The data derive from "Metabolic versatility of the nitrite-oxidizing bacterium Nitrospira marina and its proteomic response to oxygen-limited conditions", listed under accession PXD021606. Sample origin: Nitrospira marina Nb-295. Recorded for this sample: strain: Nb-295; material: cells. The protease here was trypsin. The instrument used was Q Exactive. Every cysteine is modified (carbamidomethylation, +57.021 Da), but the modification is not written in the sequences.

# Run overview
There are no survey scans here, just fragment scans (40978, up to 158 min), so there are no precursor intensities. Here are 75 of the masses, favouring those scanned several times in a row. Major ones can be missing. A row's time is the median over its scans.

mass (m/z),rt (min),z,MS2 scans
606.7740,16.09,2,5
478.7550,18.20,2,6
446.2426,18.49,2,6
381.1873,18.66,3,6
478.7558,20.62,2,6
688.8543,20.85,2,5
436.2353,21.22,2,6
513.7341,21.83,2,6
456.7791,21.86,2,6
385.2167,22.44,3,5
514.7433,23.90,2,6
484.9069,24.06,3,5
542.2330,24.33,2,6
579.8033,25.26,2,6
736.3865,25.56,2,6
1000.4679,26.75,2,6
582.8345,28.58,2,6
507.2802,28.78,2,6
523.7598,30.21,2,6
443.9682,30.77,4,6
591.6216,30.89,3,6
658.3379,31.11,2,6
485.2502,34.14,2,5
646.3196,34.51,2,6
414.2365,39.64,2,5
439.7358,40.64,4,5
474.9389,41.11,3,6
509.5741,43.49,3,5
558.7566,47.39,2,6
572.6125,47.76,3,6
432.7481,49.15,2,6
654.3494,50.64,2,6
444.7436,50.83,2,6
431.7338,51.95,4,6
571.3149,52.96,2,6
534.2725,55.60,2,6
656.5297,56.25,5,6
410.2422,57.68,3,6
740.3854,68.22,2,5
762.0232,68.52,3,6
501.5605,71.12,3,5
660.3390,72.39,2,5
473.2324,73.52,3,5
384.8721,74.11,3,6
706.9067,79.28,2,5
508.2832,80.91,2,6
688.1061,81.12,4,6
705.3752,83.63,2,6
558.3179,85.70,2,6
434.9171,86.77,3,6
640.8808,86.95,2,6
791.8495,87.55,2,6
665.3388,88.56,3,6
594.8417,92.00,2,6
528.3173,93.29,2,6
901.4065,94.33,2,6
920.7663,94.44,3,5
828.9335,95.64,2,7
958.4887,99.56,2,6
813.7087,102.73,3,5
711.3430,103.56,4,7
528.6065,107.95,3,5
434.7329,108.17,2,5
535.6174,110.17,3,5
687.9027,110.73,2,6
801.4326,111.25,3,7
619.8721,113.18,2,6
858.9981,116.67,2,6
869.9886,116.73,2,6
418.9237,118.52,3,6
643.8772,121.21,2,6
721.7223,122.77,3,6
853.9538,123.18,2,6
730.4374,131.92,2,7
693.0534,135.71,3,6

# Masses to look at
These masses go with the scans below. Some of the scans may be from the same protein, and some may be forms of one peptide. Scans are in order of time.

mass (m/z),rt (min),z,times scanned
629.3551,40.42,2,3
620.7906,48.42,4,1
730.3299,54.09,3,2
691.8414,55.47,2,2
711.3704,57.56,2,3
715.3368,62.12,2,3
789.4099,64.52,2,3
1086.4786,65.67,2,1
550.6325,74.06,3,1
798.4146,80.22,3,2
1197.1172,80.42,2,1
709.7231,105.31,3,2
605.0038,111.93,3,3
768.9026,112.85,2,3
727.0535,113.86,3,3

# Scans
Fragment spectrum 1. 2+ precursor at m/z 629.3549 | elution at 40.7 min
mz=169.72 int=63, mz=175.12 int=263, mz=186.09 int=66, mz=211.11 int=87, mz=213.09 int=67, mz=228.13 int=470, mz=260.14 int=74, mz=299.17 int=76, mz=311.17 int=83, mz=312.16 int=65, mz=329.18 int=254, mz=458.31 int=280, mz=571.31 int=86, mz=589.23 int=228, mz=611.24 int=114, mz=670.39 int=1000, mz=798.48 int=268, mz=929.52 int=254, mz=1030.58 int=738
Top hit: unassigned

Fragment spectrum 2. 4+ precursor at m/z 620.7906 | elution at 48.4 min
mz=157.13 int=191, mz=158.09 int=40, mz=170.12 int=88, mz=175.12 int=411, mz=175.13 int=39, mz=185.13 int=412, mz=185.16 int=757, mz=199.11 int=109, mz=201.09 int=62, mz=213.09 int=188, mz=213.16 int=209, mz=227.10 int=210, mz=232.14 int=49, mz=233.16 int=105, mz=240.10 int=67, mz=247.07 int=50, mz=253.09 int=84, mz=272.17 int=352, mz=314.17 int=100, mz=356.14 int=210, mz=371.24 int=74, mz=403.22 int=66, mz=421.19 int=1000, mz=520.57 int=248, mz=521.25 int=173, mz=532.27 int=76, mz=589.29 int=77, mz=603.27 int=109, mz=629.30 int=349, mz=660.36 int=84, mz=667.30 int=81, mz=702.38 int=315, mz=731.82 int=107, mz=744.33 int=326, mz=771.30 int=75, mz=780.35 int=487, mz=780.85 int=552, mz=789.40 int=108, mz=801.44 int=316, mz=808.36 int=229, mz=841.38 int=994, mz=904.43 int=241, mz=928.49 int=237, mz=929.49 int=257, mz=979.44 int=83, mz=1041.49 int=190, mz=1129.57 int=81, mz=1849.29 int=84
Top hit: FKQM(ox)EAGLPEEYHDEKELDR
Reliability: high, 99%
Fragment ions: 158.09 -> y1-NH3; 175.12 -> y1; 356.14 -> internal PEE; 403.22 -> y3; 520.57 -> y12+++; 521.25 -> y8++; 532.27 -> y4; 660.36 -> y5; 667.30 -> y10++; 731.82 -> y11++; 780.35 -> y12++; 780.85 -> y12++ 13C; 789.40 -> y6; 808.36 -> b7; 904.43 -> y7; 1041.49 -> y8

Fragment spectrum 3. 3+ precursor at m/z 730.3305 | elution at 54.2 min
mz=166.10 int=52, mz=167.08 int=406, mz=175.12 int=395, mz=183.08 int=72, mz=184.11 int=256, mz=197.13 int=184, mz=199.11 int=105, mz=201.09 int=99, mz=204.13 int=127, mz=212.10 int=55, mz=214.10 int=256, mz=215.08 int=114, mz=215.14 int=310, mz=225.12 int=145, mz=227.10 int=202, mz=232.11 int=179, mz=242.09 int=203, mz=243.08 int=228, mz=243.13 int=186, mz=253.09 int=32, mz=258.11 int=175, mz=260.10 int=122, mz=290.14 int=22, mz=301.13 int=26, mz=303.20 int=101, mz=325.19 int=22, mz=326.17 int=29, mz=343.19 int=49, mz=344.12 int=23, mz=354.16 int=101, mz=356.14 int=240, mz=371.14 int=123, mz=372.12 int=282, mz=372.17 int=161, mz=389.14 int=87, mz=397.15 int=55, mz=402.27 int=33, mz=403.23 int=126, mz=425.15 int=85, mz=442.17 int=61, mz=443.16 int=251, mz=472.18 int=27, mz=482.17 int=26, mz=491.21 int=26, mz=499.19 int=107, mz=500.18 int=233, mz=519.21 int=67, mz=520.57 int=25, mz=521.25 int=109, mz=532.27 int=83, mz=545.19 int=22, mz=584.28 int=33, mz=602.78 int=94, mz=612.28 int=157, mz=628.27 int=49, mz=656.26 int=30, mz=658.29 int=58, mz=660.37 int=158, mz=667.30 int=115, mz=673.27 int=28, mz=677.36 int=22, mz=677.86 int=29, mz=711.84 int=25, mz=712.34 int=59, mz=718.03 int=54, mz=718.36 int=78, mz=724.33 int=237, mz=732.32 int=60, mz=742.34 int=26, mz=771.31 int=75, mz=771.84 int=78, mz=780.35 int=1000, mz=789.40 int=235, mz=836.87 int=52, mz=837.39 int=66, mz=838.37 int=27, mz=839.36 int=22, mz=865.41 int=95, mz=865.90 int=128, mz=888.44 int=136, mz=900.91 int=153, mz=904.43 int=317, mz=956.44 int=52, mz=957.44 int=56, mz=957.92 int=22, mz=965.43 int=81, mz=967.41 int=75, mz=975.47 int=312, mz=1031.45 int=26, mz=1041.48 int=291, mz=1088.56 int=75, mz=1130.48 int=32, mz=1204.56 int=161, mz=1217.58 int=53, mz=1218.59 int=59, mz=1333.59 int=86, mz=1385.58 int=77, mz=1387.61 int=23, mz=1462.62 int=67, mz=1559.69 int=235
Against scan 2, this peptide measures about 291.16 Da lighter. Recurring here: scan 2's y4, y5, y6, y7, y8, y8++, y10++ and y12++.
Top hit: QMEAGLPEEYHDEKELDR
Reliability: high, 99%
Fragment ions: 175.12 -> y1; 183.08 -> internal EA-H2O; 199.11 -> internal PE-CO; 201.09 -> internal EA; 215.14 -> internal EL-CO; 225.12 -> internal EL-H2O; 227.10 -> internal PE; 232.11 -> a2; 242.09 -> b2-H2O; 243.08 -> b2-NH3; 243.13 -> internal EL; 253.09 -> internal HD; 258.11 -> internal EAG; 260.10 -> b2; 290.14 -> y2; 301.13 -> internal YH; 356.14 -> internal PEE; 371.14 -> b3-H2O; 372.12 -> b3-NH3; 389.14 -> b3; 403.23 -> y3; 442.17 -> b4-H2O; 443.16 -> b4-NH3; 499.19 -> b5-H2O; 500.18 -> b5-NH3; 519.21 -> internal PEEY; 521.25 -> y8++; 532.27 -> y4; 545.19 -> internal EYHD; 602.78 -> y9++; 612.28 -> b6-H2O; 658.29 -> y10-H2O++; 660.37 -> y5; 667.30 -> y10++; 724.33 -> p-H2O+++; 771.84 -> y12-NH3++; 780.35 -> y12++; 789.40 -> y6; 836.87 -> y13++; 838.37 -> b8-H2O; 839.36 -> b8-NH3; 865.41 -> y14++; 900.91 -> y15++; 904.43 -> y7; 956.44 -> y16-H2O++; 965.43 -> y16++; 967.41 -> b9-H2O; 1041.48 -> y8; 1130.48 -> b10-H2O; 1204.56 -> y9; 1333.59 -> y10; 1462.62 -> y11; 1559.69 -> y12

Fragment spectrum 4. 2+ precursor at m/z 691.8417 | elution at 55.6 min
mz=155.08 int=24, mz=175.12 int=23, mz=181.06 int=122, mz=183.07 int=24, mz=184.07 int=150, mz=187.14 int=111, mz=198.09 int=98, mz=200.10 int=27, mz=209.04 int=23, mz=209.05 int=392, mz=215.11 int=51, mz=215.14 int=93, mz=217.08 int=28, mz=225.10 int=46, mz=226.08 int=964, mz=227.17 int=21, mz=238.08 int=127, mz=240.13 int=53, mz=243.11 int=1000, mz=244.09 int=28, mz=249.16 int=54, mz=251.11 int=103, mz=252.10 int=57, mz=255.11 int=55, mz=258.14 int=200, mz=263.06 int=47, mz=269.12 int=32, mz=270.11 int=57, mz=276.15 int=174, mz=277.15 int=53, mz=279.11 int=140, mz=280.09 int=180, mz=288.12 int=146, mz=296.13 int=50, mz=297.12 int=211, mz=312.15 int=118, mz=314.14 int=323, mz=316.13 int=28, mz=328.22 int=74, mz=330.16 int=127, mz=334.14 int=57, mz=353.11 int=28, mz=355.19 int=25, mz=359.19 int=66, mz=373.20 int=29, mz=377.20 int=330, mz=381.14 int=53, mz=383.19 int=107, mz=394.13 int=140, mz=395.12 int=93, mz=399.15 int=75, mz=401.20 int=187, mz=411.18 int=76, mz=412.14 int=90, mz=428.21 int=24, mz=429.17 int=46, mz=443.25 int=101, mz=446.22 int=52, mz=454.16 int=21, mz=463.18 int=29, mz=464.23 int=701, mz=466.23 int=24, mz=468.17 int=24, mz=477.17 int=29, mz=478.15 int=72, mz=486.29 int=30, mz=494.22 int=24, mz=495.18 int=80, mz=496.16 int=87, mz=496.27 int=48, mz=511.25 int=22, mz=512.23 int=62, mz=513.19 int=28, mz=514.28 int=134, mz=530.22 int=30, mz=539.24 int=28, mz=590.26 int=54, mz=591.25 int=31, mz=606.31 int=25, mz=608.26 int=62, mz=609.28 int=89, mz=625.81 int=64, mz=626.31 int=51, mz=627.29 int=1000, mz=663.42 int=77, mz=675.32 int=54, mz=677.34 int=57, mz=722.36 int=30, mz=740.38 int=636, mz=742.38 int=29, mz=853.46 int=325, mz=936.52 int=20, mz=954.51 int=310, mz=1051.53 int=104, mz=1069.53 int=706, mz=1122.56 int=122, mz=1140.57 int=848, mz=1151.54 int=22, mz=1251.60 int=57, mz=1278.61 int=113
Top hit: no peptide assigned

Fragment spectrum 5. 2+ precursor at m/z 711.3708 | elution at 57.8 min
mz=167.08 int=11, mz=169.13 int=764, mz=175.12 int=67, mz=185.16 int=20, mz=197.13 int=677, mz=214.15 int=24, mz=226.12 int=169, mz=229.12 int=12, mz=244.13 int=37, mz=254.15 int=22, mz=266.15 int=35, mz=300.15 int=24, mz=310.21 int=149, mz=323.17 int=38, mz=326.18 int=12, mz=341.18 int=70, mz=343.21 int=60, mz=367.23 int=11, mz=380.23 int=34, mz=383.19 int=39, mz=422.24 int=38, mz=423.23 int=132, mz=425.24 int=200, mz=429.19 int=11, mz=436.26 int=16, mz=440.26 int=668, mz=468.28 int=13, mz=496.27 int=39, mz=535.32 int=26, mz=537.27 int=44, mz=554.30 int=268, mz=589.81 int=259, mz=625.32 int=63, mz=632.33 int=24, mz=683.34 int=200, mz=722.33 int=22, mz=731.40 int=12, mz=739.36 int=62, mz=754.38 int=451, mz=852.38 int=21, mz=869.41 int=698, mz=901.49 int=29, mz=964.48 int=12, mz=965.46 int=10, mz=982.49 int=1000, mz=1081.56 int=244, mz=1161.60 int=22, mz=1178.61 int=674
Top hit: unassigned

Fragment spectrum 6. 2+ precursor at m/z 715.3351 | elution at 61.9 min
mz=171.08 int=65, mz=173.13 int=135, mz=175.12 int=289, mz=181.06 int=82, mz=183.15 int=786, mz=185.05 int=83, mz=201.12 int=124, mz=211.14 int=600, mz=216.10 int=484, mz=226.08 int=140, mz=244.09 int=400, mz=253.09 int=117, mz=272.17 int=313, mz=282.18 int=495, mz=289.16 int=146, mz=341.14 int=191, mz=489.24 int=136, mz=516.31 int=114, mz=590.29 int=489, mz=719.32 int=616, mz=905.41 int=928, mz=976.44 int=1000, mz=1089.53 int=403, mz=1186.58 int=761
Top hit: no confident match

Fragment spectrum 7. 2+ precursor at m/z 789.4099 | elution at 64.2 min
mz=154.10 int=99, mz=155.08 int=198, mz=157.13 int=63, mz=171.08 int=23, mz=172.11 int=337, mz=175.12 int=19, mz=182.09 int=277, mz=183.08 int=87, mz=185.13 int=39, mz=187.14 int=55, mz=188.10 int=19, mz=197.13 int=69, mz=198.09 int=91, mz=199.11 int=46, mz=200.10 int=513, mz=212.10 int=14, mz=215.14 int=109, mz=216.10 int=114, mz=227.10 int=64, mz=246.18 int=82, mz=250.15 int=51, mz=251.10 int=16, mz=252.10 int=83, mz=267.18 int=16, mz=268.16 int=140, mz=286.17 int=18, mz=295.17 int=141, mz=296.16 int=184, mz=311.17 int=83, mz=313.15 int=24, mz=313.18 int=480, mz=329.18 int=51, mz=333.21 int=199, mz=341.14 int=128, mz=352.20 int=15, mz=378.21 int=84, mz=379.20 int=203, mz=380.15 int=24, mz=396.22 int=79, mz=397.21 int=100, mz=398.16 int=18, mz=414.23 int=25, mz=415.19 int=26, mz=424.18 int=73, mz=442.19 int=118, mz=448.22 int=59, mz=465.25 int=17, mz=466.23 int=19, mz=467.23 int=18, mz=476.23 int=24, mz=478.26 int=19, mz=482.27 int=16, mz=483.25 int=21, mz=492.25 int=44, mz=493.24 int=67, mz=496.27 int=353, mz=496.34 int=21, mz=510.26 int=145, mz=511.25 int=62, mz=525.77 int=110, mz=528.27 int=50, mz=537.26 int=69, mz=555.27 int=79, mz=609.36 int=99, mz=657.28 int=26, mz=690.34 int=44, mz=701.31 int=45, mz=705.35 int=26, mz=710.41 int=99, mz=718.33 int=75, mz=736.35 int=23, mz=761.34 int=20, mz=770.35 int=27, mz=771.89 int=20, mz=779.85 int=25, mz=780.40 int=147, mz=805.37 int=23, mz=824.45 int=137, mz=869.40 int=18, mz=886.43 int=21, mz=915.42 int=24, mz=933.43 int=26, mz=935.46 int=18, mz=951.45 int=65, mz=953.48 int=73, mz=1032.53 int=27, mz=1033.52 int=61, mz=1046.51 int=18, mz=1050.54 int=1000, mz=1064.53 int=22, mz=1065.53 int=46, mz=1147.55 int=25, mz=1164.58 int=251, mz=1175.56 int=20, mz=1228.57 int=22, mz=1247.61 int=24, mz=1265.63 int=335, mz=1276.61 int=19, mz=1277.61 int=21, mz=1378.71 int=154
Top hit: no peptide assigned

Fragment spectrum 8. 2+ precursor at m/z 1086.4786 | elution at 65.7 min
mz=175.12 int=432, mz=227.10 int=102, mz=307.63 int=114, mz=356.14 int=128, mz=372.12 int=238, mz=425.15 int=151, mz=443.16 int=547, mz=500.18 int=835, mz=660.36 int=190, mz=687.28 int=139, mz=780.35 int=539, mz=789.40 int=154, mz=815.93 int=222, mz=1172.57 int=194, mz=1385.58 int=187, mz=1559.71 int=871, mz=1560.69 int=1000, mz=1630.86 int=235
Compared with scan 3, this peptide measures about 17.03 Da lighter. Recurring here: that scan's y1, y5, y6, y12 and y12++. Moved by the same mass: that scan's b3 to 372.12.
Top hit: (pyro)-QMEAGLPEEYHDEKELDR
Reliability: fairly high, 90%
Fragment ions: 175.12 -> y1; 227.10 -> internal PE; 356.14 -> internal PEE; 372.12 -> b3; 425.15 -> b4-H2O; 443.16 -> b4; 500.18 -> b5; 660.36 -> y5; 780.35 -> y12++; 789.40 -> y6; 1559.71 -> y12

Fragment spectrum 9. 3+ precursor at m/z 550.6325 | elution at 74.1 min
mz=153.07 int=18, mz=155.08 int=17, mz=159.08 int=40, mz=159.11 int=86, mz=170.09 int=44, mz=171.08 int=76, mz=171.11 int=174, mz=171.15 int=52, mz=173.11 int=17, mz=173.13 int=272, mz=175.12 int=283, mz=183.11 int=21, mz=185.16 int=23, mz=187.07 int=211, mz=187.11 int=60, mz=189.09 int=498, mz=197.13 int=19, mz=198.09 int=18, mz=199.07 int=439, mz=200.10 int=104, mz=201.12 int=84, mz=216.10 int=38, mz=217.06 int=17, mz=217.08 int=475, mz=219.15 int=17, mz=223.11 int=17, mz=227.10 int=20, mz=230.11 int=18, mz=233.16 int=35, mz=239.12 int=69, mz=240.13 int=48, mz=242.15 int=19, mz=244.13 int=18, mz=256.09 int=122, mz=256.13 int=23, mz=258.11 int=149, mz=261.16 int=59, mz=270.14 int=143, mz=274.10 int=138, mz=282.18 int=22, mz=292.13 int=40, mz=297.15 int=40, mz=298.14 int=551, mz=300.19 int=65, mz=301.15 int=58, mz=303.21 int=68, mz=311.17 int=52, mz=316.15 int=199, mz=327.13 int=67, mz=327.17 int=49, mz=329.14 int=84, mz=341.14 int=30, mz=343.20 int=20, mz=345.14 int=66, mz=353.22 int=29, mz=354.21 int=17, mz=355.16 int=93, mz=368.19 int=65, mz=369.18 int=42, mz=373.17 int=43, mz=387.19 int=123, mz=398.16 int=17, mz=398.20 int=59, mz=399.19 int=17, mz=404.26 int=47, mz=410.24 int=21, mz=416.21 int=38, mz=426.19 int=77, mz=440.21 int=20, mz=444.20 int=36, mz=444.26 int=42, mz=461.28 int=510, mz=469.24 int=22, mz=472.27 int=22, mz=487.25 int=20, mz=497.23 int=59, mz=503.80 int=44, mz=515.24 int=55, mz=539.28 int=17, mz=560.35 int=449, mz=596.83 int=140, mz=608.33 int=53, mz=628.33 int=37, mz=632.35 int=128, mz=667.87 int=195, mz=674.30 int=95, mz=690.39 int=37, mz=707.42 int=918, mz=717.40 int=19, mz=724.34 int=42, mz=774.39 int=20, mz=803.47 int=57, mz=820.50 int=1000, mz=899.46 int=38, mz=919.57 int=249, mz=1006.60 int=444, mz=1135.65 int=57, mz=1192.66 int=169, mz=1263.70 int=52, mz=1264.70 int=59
Top hit: unidentified

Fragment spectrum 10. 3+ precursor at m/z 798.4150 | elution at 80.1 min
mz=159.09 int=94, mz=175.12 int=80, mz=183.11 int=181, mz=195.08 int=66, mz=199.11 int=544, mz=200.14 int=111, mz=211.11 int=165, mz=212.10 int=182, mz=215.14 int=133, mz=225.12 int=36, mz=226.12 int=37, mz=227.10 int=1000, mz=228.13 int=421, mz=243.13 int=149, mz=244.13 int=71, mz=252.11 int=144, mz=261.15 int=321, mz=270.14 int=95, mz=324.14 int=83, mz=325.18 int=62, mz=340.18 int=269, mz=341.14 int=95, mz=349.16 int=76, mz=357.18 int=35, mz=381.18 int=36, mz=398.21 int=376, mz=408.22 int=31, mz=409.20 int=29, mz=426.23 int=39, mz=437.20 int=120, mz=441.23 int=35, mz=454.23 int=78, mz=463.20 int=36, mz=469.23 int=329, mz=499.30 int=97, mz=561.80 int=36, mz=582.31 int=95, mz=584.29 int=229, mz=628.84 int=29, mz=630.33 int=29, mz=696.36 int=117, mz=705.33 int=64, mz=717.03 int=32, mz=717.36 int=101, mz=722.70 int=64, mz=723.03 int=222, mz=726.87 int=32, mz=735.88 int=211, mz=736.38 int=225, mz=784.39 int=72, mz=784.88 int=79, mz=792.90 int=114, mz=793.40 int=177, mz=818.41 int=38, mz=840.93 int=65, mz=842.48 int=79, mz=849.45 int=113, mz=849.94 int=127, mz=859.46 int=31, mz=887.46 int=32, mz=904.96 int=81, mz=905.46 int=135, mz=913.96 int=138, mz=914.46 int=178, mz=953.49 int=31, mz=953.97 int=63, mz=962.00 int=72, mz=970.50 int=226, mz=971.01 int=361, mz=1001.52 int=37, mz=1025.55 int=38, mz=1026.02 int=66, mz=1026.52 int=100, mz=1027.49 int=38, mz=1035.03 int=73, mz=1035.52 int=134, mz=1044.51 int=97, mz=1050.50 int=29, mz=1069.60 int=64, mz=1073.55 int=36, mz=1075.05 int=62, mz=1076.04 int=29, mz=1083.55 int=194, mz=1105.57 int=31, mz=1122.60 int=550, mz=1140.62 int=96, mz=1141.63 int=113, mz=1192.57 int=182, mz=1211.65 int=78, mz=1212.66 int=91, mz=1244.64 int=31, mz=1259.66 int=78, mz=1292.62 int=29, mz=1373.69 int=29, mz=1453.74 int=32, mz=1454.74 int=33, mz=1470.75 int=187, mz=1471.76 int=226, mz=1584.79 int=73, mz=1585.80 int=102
Top hit: INPEIEINPNHPNLTIWHNK
Reliability: high, 99%
Fragment ions: 159.09 -> imm W; 199.11 -> internal PE-CO; 200.14 -> a2; 211.11 -> b2-NH3; 212.10 -> internal NP; 215.14 -> internal LT; 225.12 -> internal EI-H2O; 227.10 -> internal PE; 228.13 -> b2; 243.13 -> internal EI; 244.13 -> y2-NH3; 252.11 -> internal NH; 261.15 -> y2; 324.14 -> internal WH; 325.18 -> b3; 340.18 -> internal PEI; 341.14 -> internal NPE; 349.16 -> internal PNH; 357.18 -> internal EIN; 381.18 -> y3-NH3; 398.21 -> y3; 426.23 -> a4; 437.20 -> b4-NH3; 454.23 -> b4; 463.20 -> internal NPNH; 469.23 -> internal PEIE; 561.80 -> y9++; 582.31 -> internal PEIEI; 584.29 -> y4; 630.33 -> y10++; 696.36 -> b6; 722.70 -> y18+++; 726.87 -> y12-H2O++; 735.88 -> y12++; 736.38 -> y12++ 13C; 784.39 -> y13-NH3++; 784.88 -> y13-NH3++ 13C; 792.90 -> y13++; 793.40 -> y13++ 13C; 840.93 -> y14-NH3++; 849.45 -> y14++; 904.96 -> y15-H2O++; 905.46 -> b8-H2O; 913.96 -> y15++; 914.46 -> y15++ 13C; 962.00 -> y16-NH3++; 970.50 -> y16++; 971.01 -> y16++ 13C; 1025.55 -> y8; 1026.02 -> y17-H2O++; 1026.52 -> y17-NH3++; 1035.03 -> y17++; 1075.05 -> y18-NH3++; 1083.55 -> y18++; 1105.57 -> y9-NH3; 1122.60 -> y9; 1259.66 -> y10; 1373.69 -> y11; 1453.74 -> y12-NH3; 1454.74 -> y12-NH3 13C; 1470.75 -> y12; 1471.76 -> y12 13C; 1584.79 -> y13; 1585.80 -> y13 13C

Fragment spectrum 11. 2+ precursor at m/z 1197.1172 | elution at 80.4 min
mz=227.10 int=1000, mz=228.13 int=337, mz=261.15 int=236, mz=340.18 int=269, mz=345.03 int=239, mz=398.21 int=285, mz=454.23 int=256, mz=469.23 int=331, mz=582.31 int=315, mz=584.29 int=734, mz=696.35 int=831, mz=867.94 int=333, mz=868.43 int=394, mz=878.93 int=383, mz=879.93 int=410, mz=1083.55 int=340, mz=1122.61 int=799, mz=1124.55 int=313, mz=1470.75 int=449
Same neutral mass as scan 10, in a different charge state and at about the same time. Recurring here: that scan's b4, b6, y2, y3, y4, y9, y12 and y18++.
Top hit: INPEIEINPNHPNLTIWHNK
Reliability: fairly high, 90%
Fragment ions: 227.10 -> internal PE; 228.13 -> b2; 261.15 -> y2; 340.18 -> internal PEI; 398.21 -> y3; 454.23 -> b4; 469.23 -> internal PEIE; 582.31 -> internal PEIEI; 584.29 -> y4; 696.35 -> b6; 1083.55 -> y18++; 1122.61 -> y9; 1470.75 -> y12

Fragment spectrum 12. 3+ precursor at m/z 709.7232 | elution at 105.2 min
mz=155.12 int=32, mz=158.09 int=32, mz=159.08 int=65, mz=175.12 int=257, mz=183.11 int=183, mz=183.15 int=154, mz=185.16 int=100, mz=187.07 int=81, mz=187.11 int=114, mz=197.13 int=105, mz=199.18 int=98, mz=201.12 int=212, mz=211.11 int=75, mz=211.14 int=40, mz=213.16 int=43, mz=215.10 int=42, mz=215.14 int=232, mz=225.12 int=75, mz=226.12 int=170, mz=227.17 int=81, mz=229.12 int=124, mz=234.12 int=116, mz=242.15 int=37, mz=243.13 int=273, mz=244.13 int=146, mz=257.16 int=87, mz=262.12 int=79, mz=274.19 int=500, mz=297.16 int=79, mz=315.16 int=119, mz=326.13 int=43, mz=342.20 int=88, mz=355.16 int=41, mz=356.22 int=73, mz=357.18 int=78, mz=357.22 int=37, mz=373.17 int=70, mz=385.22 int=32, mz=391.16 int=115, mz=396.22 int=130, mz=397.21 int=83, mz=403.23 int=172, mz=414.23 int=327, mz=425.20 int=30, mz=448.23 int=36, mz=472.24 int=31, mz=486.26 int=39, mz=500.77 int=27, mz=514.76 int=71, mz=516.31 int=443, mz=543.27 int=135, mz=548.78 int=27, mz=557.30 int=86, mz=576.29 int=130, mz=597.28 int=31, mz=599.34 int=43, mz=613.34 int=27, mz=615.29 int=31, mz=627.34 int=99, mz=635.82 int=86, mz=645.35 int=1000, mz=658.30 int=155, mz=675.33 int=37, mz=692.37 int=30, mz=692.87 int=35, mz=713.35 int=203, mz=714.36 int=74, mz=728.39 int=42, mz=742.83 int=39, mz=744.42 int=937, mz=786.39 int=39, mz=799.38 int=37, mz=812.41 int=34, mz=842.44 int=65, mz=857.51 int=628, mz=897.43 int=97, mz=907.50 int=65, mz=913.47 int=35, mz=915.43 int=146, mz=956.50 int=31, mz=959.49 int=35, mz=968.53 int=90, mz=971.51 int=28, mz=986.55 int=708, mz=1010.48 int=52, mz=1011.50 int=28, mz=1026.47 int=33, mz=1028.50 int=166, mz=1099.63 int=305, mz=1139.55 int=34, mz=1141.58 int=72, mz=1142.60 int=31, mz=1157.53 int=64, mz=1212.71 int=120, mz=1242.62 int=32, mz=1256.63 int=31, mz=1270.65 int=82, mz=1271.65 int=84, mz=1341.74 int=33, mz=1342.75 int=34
Top hit: no reliable match

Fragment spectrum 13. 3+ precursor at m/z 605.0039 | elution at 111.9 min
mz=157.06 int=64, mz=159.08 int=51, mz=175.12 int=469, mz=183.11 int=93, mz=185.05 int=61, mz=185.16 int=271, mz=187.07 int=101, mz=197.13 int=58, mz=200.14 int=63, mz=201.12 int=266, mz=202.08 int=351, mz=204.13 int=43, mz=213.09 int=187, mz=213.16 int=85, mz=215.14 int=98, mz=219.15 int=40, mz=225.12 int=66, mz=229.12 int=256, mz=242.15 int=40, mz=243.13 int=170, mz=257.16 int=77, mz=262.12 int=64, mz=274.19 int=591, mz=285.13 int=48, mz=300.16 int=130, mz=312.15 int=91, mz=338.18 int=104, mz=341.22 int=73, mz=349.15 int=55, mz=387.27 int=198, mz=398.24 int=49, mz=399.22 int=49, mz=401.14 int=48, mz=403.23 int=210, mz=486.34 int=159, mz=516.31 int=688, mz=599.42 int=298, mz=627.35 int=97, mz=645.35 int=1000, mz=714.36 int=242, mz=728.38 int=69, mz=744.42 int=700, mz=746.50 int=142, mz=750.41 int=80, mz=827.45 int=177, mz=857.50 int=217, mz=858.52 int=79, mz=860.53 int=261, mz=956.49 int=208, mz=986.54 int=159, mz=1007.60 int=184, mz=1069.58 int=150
Top hit: none found

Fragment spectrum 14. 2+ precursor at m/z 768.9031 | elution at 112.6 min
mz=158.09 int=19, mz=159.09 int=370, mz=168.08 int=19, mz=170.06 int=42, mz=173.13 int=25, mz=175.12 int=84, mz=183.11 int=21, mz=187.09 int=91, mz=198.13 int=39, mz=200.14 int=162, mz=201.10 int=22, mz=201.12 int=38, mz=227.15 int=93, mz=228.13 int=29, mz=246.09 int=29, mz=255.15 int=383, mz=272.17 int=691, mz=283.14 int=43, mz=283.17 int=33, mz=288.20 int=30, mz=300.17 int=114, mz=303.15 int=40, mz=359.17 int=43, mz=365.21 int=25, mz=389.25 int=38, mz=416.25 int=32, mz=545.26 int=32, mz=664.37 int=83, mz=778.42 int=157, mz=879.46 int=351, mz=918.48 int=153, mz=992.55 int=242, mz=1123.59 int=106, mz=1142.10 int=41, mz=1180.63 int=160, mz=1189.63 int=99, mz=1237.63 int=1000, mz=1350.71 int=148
Top hit: WLGGMLTNFQTIR
Reliability: high, 99%
Fragment ions: 158.09 -> y1-NH3; 159.09 -> imm W; 175.12 -> y1; 228.13 -> internal LGG; 246.09 -> internal GGM; 272.17 -> a2; 288.20 -> y2; 300.17 -> b2; 359.17 -> internal LGGM; 389.25 -> y3; 545.26 -> b5; 664.37 -> y5; 778.42 -> y6; 879.46 -> y7; 992.55 -> y8; 1123.59 -> y9; 1180.63 -> y10; 1237.63 -> y11; 1350.71 -> y12

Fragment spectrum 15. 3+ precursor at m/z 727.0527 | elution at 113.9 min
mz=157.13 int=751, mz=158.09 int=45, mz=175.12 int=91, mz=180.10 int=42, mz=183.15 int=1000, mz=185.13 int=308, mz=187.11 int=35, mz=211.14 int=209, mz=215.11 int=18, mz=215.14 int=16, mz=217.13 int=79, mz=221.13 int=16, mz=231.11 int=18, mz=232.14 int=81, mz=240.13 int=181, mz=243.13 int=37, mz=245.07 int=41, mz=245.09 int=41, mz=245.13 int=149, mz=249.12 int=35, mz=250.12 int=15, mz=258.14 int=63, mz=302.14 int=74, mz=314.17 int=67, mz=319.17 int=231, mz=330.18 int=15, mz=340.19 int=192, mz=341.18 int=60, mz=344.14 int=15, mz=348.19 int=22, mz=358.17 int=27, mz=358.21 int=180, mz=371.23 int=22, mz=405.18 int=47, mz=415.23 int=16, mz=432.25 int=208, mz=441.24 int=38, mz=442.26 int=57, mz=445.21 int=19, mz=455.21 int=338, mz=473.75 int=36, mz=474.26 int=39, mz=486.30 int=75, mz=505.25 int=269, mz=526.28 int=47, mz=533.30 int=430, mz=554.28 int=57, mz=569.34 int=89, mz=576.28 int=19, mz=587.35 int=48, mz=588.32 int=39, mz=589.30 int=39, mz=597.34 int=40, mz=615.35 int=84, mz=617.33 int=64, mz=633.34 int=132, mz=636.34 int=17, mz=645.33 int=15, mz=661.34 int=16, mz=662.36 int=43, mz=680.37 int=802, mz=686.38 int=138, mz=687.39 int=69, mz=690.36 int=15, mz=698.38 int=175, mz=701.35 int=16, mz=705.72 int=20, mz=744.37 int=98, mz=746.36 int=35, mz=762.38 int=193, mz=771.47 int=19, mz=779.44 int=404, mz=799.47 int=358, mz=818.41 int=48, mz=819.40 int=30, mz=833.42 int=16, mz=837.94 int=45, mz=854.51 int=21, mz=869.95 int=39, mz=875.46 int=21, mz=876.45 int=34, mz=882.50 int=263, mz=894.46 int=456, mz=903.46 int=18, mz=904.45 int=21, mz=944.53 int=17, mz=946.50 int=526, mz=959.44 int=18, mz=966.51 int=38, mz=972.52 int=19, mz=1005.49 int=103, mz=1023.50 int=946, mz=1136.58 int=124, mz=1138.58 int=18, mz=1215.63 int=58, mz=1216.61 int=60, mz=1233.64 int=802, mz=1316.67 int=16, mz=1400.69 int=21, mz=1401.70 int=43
Top hit: not identified

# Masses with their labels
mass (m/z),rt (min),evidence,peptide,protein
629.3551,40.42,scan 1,unknown,-
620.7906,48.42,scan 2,FKQM(ox)EAGLPEEYHDEKELDR,Putative Universal stress protein UspA (Modular protein) (D8PAS7)
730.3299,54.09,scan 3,QMEAGLPEEYHDEKELDR,Putative Universal stress protein UspA (Modular protein) (D8PAS7)
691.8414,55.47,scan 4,unknown,-
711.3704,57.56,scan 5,unknown,-
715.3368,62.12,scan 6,unknown,-
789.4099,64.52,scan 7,unknown,-
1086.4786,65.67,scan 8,(pyro)-QMEAGLPEEYHDEKELDR,Putative Universal stress protein UspA (Modular protein) (D8PAS7)
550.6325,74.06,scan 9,unknown,-
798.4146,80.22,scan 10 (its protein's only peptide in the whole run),INPEIEINPNHPNLTIWHNK,Carbon monoxide dehydrogenase (A0ABM8QEW1) (rests on one peptide)
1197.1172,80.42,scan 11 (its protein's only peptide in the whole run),INPEIEINPNHPNLTIWHNK,Carbon monoxide dehydrogenase (A0ABM8QEW1) (rests on one peptide)
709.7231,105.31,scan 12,unknown,-
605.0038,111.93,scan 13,unknown,-
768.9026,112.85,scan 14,WLGGMLTNFQTIR,rpsB
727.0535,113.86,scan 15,unknown,-

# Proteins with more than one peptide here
- Scans 2, 3 and 8: 2 peptides of Putative Universal stress protein UspA (Modular protein) (NIDE0562, D8PAS7, Nitrospira defluvii). These scans cover residues 48-67 of its 703 residues.